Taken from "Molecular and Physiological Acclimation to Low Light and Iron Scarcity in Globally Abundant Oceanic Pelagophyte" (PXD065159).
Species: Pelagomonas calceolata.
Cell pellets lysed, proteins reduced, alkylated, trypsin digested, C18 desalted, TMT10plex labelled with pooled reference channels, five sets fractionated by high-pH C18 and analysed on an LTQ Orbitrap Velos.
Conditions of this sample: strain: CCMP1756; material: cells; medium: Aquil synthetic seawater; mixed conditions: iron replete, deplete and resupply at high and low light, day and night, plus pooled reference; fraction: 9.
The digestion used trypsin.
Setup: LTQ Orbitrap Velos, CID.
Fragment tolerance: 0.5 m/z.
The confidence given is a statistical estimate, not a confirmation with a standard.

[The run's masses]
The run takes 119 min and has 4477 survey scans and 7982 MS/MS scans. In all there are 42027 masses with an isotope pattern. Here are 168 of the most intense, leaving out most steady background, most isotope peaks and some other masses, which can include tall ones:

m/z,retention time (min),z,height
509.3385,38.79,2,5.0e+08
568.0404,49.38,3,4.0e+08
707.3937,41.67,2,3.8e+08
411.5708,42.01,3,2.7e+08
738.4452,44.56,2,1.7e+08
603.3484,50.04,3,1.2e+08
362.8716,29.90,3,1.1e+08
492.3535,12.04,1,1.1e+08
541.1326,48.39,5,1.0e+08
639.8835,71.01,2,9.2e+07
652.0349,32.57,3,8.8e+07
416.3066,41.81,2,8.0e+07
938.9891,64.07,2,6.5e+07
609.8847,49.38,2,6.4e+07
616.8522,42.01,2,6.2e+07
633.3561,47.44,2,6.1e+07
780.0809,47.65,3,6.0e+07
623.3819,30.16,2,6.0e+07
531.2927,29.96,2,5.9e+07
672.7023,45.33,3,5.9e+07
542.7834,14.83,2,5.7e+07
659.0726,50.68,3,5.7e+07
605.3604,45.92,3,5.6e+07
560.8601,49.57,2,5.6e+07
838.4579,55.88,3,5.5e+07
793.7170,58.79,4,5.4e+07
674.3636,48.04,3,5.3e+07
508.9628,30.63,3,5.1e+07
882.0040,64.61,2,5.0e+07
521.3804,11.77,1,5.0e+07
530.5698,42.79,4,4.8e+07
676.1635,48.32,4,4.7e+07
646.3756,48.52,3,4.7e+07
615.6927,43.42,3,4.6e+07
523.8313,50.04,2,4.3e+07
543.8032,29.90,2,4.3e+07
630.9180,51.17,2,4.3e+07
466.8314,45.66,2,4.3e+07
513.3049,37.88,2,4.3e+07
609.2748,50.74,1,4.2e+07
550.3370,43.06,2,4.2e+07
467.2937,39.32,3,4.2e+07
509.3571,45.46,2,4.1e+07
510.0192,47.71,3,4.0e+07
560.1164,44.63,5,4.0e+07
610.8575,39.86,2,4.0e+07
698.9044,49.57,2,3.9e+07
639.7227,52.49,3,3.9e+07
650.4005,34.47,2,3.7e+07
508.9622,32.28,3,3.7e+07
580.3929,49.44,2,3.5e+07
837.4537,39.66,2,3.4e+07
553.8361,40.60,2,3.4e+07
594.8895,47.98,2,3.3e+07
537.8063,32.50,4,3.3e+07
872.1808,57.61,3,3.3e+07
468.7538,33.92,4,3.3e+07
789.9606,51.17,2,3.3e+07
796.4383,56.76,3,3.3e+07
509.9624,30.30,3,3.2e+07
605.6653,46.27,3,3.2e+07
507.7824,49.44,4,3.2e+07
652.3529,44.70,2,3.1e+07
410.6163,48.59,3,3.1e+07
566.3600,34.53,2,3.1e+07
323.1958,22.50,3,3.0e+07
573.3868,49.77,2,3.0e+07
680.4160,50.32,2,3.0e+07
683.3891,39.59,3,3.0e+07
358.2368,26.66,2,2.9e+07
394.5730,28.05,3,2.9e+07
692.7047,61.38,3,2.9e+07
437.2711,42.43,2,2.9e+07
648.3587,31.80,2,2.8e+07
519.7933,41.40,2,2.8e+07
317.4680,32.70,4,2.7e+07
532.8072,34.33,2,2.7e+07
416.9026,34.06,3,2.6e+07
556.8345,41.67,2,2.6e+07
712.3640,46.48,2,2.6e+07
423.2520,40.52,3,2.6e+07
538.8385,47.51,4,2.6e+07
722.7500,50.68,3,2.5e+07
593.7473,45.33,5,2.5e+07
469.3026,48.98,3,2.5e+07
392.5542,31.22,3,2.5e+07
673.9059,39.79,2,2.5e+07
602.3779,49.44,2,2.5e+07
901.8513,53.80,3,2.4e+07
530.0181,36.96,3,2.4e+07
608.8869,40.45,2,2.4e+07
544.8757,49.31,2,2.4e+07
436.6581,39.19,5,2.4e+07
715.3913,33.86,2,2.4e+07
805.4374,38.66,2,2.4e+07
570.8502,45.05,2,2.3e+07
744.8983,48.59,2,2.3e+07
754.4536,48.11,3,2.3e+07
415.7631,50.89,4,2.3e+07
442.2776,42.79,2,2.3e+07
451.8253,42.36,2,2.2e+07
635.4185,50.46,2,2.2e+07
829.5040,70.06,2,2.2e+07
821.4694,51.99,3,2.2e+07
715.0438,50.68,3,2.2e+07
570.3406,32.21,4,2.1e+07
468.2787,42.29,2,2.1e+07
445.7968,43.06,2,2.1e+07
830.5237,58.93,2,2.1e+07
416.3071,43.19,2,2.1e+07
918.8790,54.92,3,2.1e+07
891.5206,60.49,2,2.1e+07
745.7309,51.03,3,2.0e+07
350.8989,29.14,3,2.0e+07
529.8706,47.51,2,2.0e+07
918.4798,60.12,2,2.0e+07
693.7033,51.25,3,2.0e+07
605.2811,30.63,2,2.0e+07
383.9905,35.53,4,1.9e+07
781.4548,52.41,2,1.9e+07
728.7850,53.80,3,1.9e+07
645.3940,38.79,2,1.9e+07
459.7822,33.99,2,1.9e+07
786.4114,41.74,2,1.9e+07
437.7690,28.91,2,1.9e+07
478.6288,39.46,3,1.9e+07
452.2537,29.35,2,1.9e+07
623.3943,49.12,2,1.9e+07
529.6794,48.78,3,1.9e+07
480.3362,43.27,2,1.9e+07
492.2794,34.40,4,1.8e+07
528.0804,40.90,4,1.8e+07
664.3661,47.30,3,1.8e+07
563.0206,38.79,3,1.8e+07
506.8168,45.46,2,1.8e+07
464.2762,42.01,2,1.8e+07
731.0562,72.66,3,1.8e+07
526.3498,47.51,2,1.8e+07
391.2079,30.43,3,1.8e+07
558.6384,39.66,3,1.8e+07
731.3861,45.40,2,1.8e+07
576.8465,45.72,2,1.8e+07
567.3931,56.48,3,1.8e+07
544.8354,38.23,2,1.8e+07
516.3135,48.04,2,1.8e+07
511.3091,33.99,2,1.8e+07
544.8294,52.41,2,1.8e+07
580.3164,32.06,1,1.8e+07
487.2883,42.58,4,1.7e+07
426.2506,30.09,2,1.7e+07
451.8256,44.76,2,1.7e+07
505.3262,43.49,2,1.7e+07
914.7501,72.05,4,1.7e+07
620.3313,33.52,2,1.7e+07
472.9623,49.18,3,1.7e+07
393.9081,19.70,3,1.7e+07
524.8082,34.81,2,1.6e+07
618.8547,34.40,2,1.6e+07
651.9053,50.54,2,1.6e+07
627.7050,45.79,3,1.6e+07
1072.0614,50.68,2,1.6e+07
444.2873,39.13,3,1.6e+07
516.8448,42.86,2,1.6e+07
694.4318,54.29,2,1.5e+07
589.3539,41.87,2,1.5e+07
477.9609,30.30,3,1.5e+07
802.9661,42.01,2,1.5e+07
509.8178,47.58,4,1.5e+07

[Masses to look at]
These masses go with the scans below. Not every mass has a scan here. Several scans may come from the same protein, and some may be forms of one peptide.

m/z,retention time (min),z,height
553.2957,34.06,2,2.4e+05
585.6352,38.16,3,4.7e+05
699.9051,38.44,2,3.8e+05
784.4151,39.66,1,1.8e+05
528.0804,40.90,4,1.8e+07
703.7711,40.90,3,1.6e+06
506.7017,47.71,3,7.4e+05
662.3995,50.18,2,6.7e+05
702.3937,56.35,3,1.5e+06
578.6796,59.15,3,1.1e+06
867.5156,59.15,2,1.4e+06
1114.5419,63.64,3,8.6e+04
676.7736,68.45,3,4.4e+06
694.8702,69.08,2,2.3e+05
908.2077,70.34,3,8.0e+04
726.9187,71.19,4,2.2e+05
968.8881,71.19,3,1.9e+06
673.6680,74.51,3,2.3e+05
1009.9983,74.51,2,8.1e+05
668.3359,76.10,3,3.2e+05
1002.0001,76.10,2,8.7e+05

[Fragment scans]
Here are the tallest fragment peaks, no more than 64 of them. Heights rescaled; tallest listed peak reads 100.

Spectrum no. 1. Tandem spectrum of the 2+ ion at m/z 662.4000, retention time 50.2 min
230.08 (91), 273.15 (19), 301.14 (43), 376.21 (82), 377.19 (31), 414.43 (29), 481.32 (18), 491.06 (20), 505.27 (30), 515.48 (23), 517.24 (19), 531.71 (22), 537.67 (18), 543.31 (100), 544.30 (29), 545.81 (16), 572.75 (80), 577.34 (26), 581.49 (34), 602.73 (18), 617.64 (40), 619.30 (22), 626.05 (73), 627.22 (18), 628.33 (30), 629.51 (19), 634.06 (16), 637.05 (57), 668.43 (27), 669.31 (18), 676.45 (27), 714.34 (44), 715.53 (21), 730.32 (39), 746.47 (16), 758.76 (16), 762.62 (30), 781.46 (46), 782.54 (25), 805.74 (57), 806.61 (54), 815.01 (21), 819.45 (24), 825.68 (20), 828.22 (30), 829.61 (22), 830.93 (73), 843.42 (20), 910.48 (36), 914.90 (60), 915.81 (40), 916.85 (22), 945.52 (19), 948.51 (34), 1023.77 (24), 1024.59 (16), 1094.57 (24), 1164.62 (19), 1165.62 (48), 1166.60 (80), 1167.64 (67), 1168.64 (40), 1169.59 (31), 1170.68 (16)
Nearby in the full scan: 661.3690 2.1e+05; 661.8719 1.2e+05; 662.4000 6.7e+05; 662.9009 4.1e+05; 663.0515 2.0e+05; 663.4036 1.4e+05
Fragment ions: 273.15 = a1; 301.14 = b1; 376.21 = y1; 505.27 = y2; 543.31 = b3; 544.30 = b3 isotope; 668.43 = y3; 781.46 = y4; 782.54 = y4 isotope; 819.45 = b5; 910.48 = y5; 948.51 = b6
Peptide: (tmt)-ALELYEK(tmt)
P(correct): 0.99

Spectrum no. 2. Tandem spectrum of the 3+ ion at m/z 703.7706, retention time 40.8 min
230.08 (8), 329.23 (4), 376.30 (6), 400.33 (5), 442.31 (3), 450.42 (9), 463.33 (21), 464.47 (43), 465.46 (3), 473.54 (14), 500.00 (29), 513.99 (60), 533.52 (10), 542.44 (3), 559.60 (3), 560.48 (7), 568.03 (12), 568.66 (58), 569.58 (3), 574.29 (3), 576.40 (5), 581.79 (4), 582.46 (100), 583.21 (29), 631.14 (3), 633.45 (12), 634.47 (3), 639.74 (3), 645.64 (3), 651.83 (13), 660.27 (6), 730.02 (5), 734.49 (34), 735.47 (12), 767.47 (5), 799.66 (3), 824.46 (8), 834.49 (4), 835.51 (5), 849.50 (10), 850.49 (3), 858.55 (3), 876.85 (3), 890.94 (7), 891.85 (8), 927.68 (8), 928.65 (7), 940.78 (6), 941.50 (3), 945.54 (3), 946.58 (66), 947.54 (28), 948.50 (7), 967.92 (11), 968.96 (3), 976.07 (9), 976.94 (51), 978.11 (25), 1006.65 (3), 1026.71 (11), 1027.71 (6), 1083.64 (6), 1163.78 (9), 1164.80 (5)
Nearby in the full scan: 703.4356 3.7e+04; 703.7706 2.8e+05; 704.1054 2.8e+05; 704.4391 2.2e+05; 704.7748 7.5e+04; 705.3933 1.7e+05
Fragment ions: 329.23 = b1; 376.30 = y1; 400.33 = b3^2+; 442.31 = b2; 463.33 = y2; 464.47 = b4^2+; 473.54 = y7^2+; 513.99 = b5^2+; 533.52 = y8-H2O^2+; 542.44 = y8^2+; 576.40 = y3; 582.46 = b6^2+; 631.14 = b7^2+; 633.45 = y4; 634.47 = y4 isotope; 734.49 = y5; 735.47 = y5 isotope; 767.47 = b10^2+; 799.66 = b3; 824.46 = b11^2+; 834.49 = y11^2+; 849.50 = y6; 850.49 = y6 isotope; 858.55 = b12-H2O^2+; 927.68 = b4; 946.58 = y7; 947.54 = y7 isotope; 1026.71 = b5; 1027.71 = b5 isotope; 1083.64 = y8; 1163.78 = b6; 1164.80 = b6 isotope
Peptide: (tmt)-VLK(tmt)QVHPDTGISK(tmt)
P(correct): 0.99

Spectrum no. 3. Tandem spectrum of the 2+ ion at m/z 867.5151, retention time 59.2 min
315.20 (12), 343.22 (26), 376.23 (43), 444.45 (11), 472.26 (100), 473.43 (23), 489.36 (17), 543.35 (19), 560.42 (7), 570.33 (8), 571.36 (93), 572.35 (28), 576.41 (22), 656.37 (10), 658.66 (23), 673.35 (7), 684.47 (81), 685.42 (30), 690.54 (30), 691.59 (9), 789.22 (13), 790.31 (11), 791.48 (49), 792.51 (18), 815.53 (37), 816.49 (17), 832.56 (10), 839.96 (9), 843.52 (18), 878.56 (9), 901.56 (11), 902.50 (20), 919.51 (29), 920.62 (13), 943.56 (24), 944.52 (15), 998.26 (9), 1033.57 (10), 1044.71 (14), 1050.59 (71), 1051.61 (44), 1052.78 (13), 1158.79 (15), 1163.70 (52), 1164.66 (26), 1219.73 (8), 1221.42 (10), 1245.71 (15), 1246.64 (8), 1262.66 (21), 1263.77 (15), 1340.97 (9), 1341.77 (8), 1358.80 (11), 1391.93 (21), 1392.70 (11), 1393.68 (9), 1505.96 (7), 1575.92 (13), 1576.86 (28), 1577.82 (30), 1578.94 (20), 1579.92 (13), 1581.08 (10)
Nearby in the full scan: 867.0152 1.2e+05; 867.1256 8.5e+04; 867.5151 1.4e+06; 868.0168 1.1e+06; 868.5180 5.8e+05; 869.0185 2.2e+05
Fragment ions: 315.20 = a1; 343.22 = b1; 376.23 = y1; 444.45 = a2; 472.26 = b2; 473.43 = b2 isotope; 489.36 = y2; 543.35 = a3; 571.36 = b3; 572.35 = b3 isotope; 576.41 = y3; 656.37 = a4; 673.35 = y4-NH3; 684.47 = b4; 685.42 = b4 isotope; 690.54 = y4; 691.59 = y4 isotope; 791.48 = y5; 792.51 = y5 isotope; 815.53 = b5; 816.49 = b5 isotope; 901.56 = y6-H2O; 902.50 = y6-NH3; 919.51 = y6; 920.62 = y6 isotope; 943.56 = b6; 944.52 = b6 isotope; 1033.57 = y7-NH3; 1044.71 = b7; 1050.59 = y7; 1051.61 = y7 isotope; 1158.79 = b8; 1163.70 = y8; 1164.66 = y8 isotope; 1245.71 = b9; 1246.64 = b9 isotope; 1262.66 = y9; 1263.77 = y9 isotope; 1358.80 = b10; 1391.93 = y10
Peptide: (tmt)-LEVIMQTNSLK(tmt)
P(correct): 0.99

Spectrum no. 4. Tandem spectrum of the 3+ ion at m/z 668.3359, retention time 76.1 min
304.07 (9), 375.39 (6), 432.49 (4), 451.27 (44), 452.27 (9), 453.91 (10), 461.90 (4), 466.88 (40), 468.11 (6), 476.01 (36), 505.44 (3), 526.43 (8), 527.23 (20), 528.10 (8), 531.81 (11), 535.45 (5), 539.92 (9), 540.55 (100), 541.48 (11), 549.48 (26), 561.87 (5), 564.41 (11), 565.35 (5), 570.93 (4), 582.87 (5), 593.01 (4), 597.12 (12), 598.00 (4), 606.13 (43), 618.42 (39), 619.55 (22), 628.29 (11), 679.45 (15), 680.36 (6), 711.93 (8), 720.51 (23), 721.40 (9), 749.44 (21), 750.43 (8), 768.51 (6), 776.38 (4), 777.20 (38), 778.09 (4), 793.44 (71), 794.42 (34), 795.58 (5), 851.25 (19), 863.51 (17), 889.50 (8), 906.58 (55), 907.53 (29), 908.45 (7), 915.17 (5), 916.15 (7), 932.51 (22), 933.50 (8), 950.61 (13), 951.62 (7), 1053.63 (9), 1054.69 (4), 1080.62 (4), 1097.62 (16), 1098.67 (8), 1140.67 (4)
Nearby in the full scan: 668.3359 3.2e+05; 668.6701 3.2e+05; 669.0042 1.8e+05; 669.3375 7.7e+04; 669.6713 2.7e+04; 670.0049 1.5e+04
Fragment ions: 451.27 = y3; 452.27 = y3 isotope; 453.91 = y7^2+; 466.88 = b7-H2O^2+; 476.01 = b7^2+; 505.44 = b3; 527.23 = y8^2+; 540.55 = b8-H2O^2+; 549.48 = b8^2+; 561.87 = y9-H2O^2+; 564.41 = y4; 565.35 = y4 isotope; 570.93 = y9^2+; 597.12 = b9-H2O^2+; 606.13 = b9^2+; 618.42 = b4; 628.29 = y10^2+; 679.45 = y5; 680.36 = y5 isotope; 720.51 = b11^2+; 749.44 = b5; 750.43 = b5 isotope; 776.38 = y6-NH3; 777.20 = b12^2+; 793.44 = y6; 794.42 = y6 isotope; 863.51 = b6; 889.50 = y7-NH3; 906.58 = y7; 907.53 = y7 isotope; 915.17 = b14^2+; 932.51 = b7-H2O; 950.61 = b7; 951.62 = b7 isotope; 1053.63 = y8; 1054.69 = y8 isotope; 1080.62 = b8-NH3; 1097.62 = b8; 1098.67 = b8 isotope; 1140.67 = y9
Peptide: (tmt)-GMSIMNSFINDIFER
P(correct): 0.99

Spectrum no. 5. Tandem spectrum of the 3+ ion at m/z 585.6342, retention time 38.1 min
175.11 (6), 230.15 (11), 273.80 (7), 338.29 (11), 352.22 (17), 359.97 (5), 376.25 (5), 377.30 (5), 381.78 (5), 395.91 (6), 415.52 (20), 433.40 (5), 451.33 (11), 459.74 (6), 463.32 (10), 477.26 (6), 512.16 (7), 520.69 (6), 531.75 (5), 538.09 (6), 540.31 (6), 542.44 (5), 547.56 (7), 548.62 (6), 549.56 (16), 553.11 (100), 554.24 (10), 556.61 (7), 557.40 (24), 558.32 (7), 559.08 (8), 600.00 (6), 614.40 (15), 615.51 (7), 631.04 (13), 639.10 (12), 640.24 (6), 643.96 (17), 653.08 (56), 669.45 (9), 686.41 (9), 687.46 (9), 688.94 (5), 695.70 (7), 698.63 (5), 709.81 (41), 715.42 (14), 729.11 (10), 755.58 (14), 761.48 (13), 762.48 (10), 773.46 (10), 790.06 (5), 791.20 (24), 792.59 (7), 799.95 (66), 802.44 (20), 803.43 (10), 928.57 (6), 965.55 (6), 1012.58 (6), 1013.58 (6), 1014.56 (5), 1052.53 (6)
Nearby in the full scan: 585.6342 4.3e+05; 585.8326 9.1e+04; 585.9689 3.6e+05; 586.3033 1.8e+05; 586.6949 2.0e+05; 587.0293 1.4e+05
Fragment ions: 175.11 = y1; 338.29 = y2; 352.22 = b4^2+; 395.91 = b5^2+; 433.40 = y3-H2O; 451.33 = y3; 477.26 = b6^2+; 557.40 = b3-NH3; 558.32 = b3-NH3 isotope; 614.40 = y4; 615.51 = y4 isotope; 643.96 = b9-H2O^2+; 653.08 = b9^2+; 686.41 = b4-NH3; 709.81 = b10^2+; 715.42 = y5; 773.46 = b5-NH3; 791.20 = b11^2+; 802.44 = y6; 803.43 = y6 isotope; 965.55 = y7; 1052.53 = y8
Peptide: (tmt)-SRTESYSTYIYR
P(correct): 0.99

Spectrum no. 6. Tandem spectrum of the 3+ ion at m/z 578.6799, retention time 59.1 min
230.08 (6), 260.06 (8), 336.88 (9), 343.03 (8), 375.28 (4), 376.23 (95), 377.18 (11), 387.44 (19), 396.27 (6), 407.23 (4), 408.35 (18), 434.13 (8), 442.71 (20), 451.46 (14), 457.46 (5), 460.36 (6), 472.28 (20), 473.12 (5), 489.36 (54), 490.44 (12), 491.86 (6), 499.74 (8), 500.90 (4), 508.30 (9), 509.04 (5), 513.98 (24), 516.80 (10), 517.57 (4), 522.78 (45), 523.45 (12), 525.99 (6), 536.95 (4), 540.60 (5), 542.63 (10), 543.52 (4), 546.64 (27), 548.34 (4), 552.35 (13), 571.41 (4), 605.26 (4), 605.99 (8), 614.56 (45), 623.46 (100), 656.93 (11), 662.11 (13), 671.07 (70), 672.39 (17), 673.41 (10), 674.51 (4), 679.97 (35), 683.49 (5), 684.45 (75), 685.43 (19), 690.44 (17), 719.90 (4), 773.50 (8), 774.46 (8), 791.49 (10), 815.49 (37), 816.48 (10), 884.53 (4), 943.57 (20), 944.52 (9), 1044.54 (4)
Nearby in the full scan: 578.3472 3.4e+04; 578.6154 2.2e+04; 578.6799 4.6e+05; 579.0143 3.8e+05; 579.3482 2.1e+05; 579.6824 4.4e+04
The same neutral mass as scan 3, at another charge and at about the same time. Shared peaks include that scan's b4, b5, b6, b7, y1, y2, y4 and y5.
Fragment ions: 376.23 = y1; 377.18 = y1 isotope; 387.44 = y5-H2O^2+; 396.27 = y5^2+; 408.35 = b5^2+; 451.46 = y6-H2O^2+; 460.36 = y6^2+; 472.28 = b2 or b6^2+; 489.36 = y2; 490.44 = y2 isotope; 513.98 = b7-H2O^2+; 516.80 = y7-H2O^2+; 522.78 = b7^2+; 525.99 = y7^2+; 571.41 = b3; 614.56 = b9-H2O^2+; 623.46 = b9^2+; 671.07 = b10-H2O^2+; 672.39 = y4-H2O; 679.97 = b10^2+; 684.45 = b4; 685.43 = b4 isotope; 690.44 = y4; 773.50 = y5-H2O; 774.46 = y5-NH3; 791.49 = y5; 815.49 = b5; 816.48 = b5 isotope; 943.57 = b6; 944.52 = b6 isotope; 1044.54 = b7
Peptide: (tmt)-LEVIMQTNSLK(tmt)
P(correct): 0.99

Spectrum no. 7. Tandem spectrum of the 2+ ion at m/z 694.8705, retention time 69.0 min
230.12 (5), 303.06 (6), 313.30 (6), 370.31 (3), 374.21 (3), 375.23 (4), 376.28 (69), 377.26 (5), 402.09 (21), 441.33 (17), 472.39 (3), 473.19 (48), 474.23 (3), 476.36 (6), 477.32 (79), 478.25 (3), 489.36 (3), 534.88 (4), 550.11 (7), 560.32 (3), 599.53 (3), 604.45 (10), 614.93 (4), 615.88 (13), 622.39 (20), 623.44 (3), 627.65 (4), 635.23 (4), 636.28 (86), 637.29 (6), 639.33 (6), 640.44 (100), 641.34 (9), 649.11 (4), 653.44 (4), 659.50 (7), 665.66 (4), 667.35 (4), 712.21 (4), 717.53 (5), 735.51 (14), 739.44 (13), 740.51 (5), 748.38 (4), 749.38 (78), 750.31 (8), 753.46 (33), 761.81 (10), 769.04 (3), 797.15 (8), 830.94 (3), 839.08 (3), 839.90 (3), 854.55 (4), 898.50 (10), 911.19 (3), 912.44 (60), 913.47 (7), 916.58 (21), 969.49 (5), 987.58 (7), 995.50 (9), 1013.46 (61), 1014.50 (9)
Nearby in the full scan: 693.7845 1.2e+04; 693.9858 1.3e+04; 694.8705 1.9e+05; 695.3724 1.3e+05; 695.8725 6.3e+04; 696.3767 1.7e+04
Fragment ions: 303.06 = b2; 374.21 = a3; 376.28 = y1; 402.09 = b3; 473.19 = b4; 474.23 = b4 isotope; 477.32 = y2; 478.25 = y2 isotope; 622.39 = y3-H2O; 636.28 = b5; 637.29 = b5 isotope; 640.44 = y3; 641.34 = y3 isotope; 735.51 = y4-H2O; 749.38 = b6; 750.31 = b6 isotope; 753.46 = y4; 898.50 = y5-H2O; 912.44 = b7; 913.47 = b7 isotope; 916.58 = y5; 969.49 = y6-H2O; 987.58 = y6; 995.50 = b8-H2O; 1013.46 = b8; 1014.50 = b8 isotope
Peptide: (ac)-MEVAYLYTK(tmt)
P(correct): 0.99

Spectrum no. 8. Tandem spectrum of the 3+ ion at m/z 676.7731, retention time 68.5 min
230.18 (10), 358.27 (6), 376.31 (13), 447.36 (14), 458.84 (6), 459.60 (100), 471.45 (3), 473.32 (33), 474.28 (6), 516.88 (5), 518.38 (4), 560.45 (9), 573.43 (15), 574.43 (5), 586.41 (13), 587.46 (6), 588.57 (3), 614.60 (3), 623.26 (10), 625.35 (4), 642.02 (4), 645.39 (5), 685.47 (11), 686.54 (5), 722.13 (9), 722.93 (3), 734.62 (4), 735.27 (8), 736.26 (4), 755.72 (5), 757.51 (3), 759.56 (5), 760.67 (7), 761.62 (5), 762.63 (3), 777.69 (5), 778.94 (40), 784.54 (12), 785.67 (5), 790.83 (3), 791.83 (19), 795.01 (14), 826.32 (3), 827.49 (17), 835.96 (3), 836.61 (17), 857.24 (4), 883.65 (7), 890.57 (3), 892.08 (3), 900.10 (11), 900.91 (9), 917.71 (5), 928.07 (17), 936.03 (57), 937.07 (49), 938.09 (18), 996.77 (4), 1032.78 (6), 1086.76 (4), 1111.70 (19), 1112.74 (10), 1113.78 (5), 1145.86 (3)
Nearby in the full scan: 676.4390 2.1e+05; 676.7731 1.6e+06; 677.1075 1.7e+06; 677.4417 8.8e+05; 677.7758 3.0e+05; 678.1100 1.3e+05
Fragment ions: 376.31 = y1; 447.36 = y2; 459.60 = y4^2+; 473.32 = b2; 474.28 = b2 isotope; 516.88 = y5^2+; 560.45 = y3; 573.43 = y6^2+; 586.41 = b3; 587.46 = b3 isotope; 623.26 = y7^2+; 685.47 = b4; 686.54 = b4 isotope; 722.13 = y9^2+; 735.27 = b9^2+; 778.94 = y10^2+; 784.54 = b5; 785.67 = b5 isotope; 791.83 = b10^2+; 883.65 = b6; 917.71 = y4; 996.77 = b7; 1032.78 = y5; 1111.70 = b8; 1112.74 = b8 isotope; 1145.86 = y6
Peptide: (tmt)-QDLVVVLDK(tmt)LAK(tmt)
P(correct): 0.99

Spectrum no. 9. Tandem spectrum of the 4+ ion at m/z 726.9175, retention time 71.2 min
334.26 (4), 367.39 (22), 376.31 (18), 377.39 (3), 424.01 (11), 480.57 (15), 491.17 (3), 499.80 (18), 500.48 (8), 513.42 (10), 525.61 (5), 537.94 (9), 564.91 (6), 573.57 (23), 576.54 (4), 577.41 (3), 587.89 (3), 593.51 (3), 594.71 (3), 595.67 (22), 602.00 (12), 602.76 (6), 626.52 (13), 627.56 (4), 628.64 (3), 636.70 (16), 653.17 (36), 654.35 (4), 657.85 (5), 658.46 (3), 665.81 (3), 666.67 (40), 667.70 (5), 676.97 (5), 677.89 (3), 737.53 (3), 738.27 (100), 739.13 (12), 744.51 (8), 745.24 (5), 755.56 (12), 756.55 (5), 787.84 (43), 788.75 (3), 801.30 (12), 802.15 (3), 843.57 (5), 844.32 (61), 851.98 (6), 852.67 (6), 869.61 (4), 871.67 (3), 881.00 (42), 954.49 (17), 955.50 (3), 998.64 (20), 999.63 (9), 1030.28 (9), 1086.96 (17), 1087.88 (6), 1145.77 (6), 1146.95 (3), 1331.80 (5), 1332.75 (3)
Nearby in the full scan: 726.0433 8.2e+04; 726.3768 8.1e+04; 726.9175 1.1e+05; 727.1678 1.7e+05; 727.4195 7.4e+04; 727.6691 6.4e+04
Fragment ions: 367.39 = y2^2+; 376.31 = y1; 377.39 = y1 isotope; 424.01 = y3^2+; 480.57 = y4^2+; 499.80 = b7^2+; 513.42 = b3; 537.94 = y5^2+; 573.57 = b8^2+; 595.67 = y6^2+; 602.00 = b9^2+; 626.52 = b4; 627.56 = b4 isotope; 636.70 = y13^3+; 653.17 = y7^2+; 666.67 = b10^2+; 737.53 = b5-H2O; 738.27 = y9^2+; 744.51 = b12^2+; 755.56 = b5; 756.55 = b5 isotope; 787.84 = y10^2+; 801.30 = b13^2+; 851.98 = y11^2+; 869.61 = b6; 881.00 = y12^2+; 954.49 = y13^2+; 998.64 = b7; 999.63 = b7 isotope; 1030.28 = b17^2+; 1086.96 = b18^2+; 1145.77 = b8; 1146.95 = b8 isotope; 1331.80 = b10; 1332.75 = b10 isotope
Peptide: (tmt)-LAVIENEFGEVGIDDDLLK(tmt)K(tmt)
P(correct): 0.99

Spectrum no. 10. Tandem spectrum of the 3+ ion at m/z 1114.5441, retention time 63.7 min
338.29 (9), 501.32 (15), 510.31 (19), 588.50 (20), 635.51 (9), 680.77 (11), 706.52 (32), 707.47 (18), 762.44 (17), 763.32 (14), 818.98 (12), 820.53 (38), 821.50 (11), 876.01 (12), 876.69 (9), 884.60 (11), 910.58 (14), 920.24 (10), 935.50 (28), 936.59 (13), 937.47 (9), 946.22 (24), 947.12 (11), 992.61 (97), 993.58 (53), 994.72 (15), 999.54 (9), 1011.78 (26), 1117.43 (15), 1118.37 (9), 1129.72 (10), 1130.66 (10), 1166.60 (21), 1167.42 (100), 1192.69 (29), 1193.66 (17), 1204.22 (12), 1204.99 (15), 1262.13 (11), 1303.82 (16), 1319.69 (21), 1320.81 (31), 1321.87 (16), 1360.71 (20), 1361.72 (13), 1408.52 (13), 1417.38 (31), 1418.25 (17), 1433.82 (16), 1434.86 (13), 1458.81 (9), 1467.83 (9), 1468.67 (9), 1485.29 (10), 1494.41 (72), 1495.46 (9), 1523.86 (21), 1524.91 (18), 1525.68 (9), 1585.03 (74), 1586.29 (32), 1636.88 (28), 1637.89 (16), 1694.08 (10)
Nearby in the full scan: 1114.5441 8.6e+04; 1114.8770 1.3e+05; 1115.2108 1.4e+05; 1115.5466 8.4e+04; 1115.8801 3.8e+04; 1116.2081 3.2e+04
Fragment ions: 338.29 = y2; 501.32 = b3; 510.31 = y4; 588.50 = b4; 706.52 = y6; 707.47 = y6 isotope; 820.53 = y7; 821.50 = y7 isotope; 876.01 = b15^2+; 884.60 = b7; 935.50 = y8; 936.59 = y8 isotope; 946.22 = b17-H2O^2+; 992.61 = y9; 993.58 = y9 isotope; 1011.78 = b18^2+; 1129.72 = b9; 1192.69 = y11; 1193.66 = y11 isotope; 1204.22 = b22^2+; 1320.81 = y12; 1321.87 = y12 isotope; 1360.71 = b11; 1361.72 = b11 isotope; 1433.82 = y13; 1434.86 = y13 isotope; 1523.86 = b12; 1524.91 = b12 isotope; 1636.88 = b13; 1637.89 = b13 isotope
Peptide: (tmt)-N(deam)GVSPAQNMC(cam)AYLGGSAIQTVGDNPVTAYR
P(correct): 0.95

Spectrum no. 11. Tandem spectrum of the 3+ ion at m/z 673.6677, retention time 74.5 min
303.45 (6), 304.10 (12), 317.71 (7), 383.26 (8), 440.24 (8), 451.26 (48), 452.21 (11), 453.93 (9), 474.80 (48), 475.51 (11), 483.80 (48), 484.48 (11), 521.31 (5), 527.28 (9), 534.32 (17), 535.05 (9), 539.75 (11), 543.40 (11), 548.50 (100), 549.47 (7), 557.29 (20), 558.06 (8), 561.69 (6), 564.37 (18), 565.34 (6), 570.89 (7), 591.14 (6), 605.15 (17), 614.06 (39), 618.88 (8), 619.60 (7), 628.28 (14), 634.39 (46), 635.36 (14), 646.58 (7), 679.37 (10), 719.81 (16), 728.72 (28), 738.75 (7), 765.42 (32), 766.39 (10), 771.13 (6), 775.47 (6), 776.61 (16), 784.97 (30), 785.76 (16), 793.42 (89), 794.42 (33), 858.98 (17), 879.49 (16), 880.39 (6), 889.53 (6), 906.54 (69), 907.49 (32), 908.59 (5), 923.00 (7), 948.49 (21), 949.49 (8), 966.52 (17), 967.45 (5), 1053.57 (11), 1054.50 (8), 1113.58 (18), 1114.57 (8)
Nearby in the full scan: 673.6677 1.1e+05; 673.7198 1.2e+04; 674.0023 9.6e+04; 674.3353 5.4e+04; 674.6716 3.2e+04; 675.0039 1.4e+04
Against scan 4, the neutral mass is about 16.00 Da heavier. The peaks in common include scan 4's y5, y6, y7, y7^2+, y8, y8^2+, y9^2+ and y10^2+. Shifted by that mass: that scan's b3 to 521.31, b4 to 634.39, b5 to 765.42, b6 to 879.49, b7 to 966.52.
Fragment ions: 304.10 = y2; 383.26 = b5^2+; 440.24 = b6^2+; 451.26 = y3; 452.21 = y3 isotope; 453.93 = y7^2+; 474.80 = b7-H2O^2+; 483.80 = b7^2+; 521.31 = b3; 527.28 = y8^2+; 548.50 = b8-H2O^2+; 557.29 = b8^2+; 564.37 = y4; 565.34 = y4 isotope; 570.89 = y9^2+; 614.06 = b9^2+; 618.88 = y10-H2O^2+; 628.28 = y10^2+; 634.39 = b4; 635.36 = b4 isotope; 679.37 = y5; 728.72 = b11^2+; 765.42 = b5; 766.39 = b5 isotope; 775.47 = y6-H2O; 784.97 = b12^2+; 793.42 = y6; 794.42 = y6 isotope; 879.49 = b6; 880.39 = b6 isotope; 889.53 = y7-NH3; 906.54 = y7; 907.49 = y7 isotope; 923.00 = b14^2+; 948.49 = b7-H2O; 966.52 = b7; 967.45 = b7 isotope; 1053.57 = y8; 1054.50 = y8 isotope; 1113.58 = b8; 1114.57 = b8 isotope
Peptide: (tmt)-GM(ox)SIMNSFINDIFER
P(correct): 0.99

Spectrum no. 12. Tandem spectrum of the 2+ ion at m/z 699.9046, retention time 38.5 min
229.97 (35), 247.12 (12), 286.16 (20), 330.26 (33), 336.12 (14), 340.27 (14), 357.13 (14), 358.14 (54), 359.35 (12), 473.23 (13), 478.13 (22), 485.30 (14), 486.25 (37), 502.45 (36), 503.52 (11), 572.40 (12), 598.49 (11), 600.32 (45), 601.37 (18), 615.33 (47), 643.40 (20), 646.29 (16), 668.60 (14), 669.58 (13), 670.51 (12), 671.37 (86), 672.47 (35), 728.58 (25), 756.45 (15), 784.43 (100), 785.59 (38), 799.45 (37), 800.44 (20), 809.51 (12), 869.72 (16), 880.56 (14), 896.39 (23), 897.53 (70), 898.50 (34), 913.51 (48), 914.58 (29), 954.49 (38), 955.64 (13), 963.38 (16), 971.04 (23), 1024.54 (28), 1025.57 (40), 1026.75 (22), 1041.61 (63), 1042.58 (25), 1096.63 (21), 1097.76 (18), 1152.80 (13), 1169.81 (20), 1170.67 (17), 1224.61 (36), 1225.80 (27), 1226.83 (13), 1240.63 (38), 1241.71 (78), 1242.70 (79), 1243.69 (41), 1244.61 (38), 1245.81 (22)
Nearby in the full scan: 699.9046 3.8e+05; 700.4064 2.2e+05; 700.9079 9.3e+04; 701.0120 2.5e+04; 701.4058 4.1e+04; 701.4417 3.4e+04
Fragment ions: 286.16 = y2-NH3; 330.26 = a1; 357.13 = y3-NH3; 358.14 = b1; 486.25 = b2; 502.45 = y5; 503.52 = y5 isotope; 572.40 = a3; 600.32 = b3; 601.37 = b3 isotope; 615.33 = y6; 643.40 = a4; 671.37 = b4; 672.47 = b4 isotope; 756.45 = a5; 784.43 = b5; 785.59 = b5 isotope; 799.45 = y8; 800.44 = y8 isotope; 880.56 = b6-NH3; 897.53 = b6; 898.50 = b6 isotope; 913.51 = y9; 914.58 = y9 isotope; 954.49 = b7; 955.64 = b7 isotope; 1024.54 = y10-NH3; 1025.57 = b8; 1026.75 = b8 isotope; 1041.61 = y10; 1042.58 = y10 isotope; 1096.63 = b9; 1097.76 = b9 isotope; 1224.61 = b10; 1225.80 = b10 isotope
Peptide: (tmt)-QQNALLGAAQR
P(correct): 0.99

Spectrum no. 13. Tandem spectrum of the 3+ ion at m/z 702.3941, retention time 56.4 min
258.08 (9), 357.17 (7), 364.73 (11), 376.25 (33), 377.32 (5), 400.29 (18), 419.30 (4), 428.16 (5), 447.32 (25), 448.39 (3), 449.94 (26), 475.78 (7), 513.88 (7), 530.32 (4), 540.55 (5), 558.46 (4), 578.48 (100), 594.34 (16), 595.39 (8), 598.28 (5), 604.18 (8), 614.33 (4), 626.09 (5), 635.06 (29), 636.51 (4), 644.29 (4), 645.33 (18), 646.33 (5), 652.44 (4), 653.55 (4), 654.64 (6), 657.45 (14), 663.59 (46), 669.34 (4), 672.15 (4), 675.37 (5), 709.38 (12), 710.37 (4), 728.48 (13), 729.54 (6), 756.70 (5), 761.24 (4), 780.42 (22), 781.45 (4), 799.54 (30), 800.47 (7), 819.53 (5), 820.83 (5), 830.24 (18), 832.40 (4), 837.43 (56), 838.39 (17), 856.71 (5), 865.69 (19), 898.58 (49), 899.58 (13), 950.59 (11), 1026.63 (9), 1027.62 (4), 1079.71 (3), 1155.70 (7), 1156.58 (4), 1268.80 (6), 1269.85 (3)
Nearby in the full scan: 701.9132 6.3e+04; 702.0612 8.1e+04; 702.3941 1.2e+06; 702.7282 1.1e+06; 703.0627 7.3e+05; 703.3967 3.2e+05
Fragment ions: 364.73 = b6^2+; 376.25 = y1; 377.32 = y1 isotope; 400.29 = b7^2+; 419.30 = y6^2+; 447.32 = y2; 448.39 = y2 isotope; 449.94 = b8^2+; 475.78 = y7^2+; 513.88 = b9^2+; 530.32 = a4; 558.46 = b4; 578.48 = b10^2+; 594.34 = y3; 604.18 = y9^2+; 635.06 = b11^2+; 645.33 = y10-NH3^2+ or y10-H2O^2+; 657.45 = b5; 663.59 = b12^2+; 709.38 = y4; 728.48 = b6; 729.54 = b6 isotope; 780.42 = y5; 799.54 = b7; 800.47 = b7 isotope; 819.53 = y6-H2O; 830.24 = b15^2+; 837.43 = y6; 865.69 = b16^2+; 898.58 = b8; 899.58 = b8 isotope; 950.59 = y7; 1026.63 = b9; 1027.62 = b9 isotope; 1079.71 = y8; 1155.70 = b10; 1156.58 = b10 isotope; 1268.80 = b11; 1269.85 = b11 isotope
Peptide: (tmt)-SIGAVAAVQELGADM(ox)AK(tmt)
P(correct): 0.99

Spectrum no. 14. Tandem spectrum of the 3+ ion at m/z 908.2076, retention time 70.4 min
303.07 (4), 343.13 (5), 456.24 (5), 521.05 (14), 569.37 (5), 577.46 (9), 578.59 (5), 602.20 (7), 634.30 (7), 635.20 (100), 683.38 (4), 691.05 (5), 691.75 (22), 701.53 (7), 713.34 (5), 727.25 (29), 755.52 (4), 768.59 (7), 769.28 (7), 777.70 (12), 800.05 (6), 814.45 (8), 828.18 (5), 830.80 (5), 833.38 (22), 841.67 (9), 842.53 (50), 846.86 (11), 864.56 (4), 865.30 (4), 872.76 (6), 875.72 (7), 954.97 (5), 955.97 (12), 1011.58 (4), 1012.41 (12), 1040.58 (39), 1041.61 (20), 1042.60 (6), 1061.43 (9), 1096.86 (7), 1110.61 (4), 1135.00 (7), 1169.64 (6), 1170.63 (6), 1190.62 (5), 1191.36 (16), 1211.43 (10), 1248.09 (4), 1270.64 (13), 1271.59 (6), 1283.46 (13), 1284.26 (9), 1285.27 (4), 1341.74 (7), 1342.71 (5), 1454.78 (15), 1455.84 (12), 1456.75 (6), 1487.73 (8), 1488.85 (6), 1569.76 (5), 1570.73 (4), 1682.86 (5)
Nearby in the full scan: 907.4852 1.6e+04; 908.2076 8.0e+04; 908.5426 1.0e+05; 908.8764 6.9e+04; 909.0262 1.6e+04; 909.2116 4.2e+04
Fragment ions: 303.07 = y2; 343.13 = b1; 456.24 = b2; 521.05 = b5^2+ or y9^2+; 569.37 = b3; 577.46 = b6^2+; 602.20 = y5; 635.20 = b7^2+; 691.75 = b8^2+; 727.25 = b9^2+; 768.59 = b10-H2O^2+; 777.70 = b10^2+; 814.45 = y7; 841.67 = y15^2+ or b11^2+; 954.97 = b13^2+; 1040.58 = y9; 1041.61 = y9 isotope; 1061.43 = b15^2+; 1096.86 = b16^2+; 1169.64 = y10; 1170.63 = y10 isotope; 1190.62 = y19^2+; 1270.64 = y11; 1271.59 = y11 isotope; 1341.74 = y12; 1342.71 = y12 isotope; 1454.78 = y13; 1455.84 = y13 isotope; 1569.76 = y14; 1570.73 = y14 isotope; 1682.86 = y15
Peptide: (tmt)-ILLNK(tmt)IDLATEPELVAVEQR
P(correct): 0.99

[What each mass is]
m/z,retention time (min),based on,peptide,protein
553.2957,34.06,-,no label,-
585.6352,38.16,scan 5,(tmt)-SRTESYSTYIYR,Histone H2B (A0A8J2WQN5)
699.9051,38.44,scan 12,(tmt)-QQNALLGAAQR,CobW C-terminal domain-containing protein (A0A8J2T061)
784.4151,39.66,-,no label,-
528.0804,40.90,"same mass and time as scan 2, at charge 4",(tmt)-VLK(tmt)QVHPDTGISK(tmt),Histone H2B (A0A8J2WQN5)
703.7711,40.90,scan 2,(tmt)-VLK(tmt)QVHPDTGISK(tmt),Histone H2B (A0A8J2WQN5)
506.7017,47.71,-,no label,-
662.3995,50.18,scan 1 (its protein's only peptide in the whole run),(tmt)-ALELYEK(tmt),Uncharacterized protein (A0A8J2S308) (rests on one peptide)
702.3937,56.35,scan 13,(tmt)-SIGAVAAVQELGADM(ox)AK(tmt),Uncharacterized protein (A0A7S3ZMK2)
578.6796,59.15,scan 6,(tmt)-LEVIMQTNSLK(tmt),Uncharacterized protein (A0A7S3ZMK2)
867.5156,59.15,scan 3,(tmt)-LEVIMQTNSLK(tmt),Uncharacterized protein (A0A7S3ZMK2)
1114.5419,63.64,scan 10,(tmt)-N(deam)GVSPAQNMC(cam)AYLGGSAIQTVGDNPVTAYR,Uncharacterized protein (A0A7S3ZMK2)
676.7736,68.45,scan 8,(tmt)-QDLVVVLDK(tmt)LAK(tmt),CobW C-terminal domain-containing protein (A0A8J2T061)
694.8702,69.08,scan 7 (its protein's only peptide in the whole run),(ac)-MEVAYLYTK(tmt),Dynein intermediate chain (A0A8J2WWZ9) (rests on one peptide)
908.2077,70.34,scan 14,(tmt)-ILLNK(tmt)IDLATEPELVAVEQR,CobW C-terminal domain-containing protein (A0A8J2T061)
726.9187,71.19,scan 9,(tmt)-LAVIENEFGEVGIDDDLLK(tmt)K(tmt),CobW C-terminal domain-containing protein (A0A8J2T061)
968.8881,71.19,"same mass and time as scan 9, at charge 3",(tmt)-LAVIENEFGEVGIDDDLLK(tmt)K(tmt),CobW C-terminal domain-containing protein (A0A8J2T061)
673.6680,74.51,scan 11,(tmt)-GM(ox)SIMNSFINDIFER,Histone H2B (A0A8J2WQN5)
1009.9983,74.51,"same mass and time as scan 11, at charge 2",(tmt)-GM(ox)SIMNSFINDIFER,Histone H2B (A0A8J2WQN5)
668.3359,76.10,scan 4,(tmt)-GMSIMNSFINDIFER,Histone H2B (A0A8J2WQN5)
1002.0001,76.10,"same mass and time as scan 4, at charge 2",(tmt)-GMSIMNSFINDIFER,Histone H2B (A0A8J2WQN5)

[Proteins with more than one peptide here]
- Scans 2, 4, 5 and 11: 3 peptides of Histone H2B (PECAL_1P13530, A0A8J2WQN5). These scans cover residues 24-48 and 50-64 of its 116 residues.
- Scans 3, 6, 10 and 13: 3 peptides of Uncharacterized protein (PCAL00307_LOCUS3531, A0A7S3ZMK2). These scans cover residues 104-133, 323-333 and 336-352 of its 396 residues.
- Scans 8, 9, 12 and 14: 4 peptides of CobW C-terminal domain-containing protein (PECAL_6P10710, A0A8J2T061). These scans cover residues 39-58, 82-93, 172-191 and 360-370 of its 493 residues.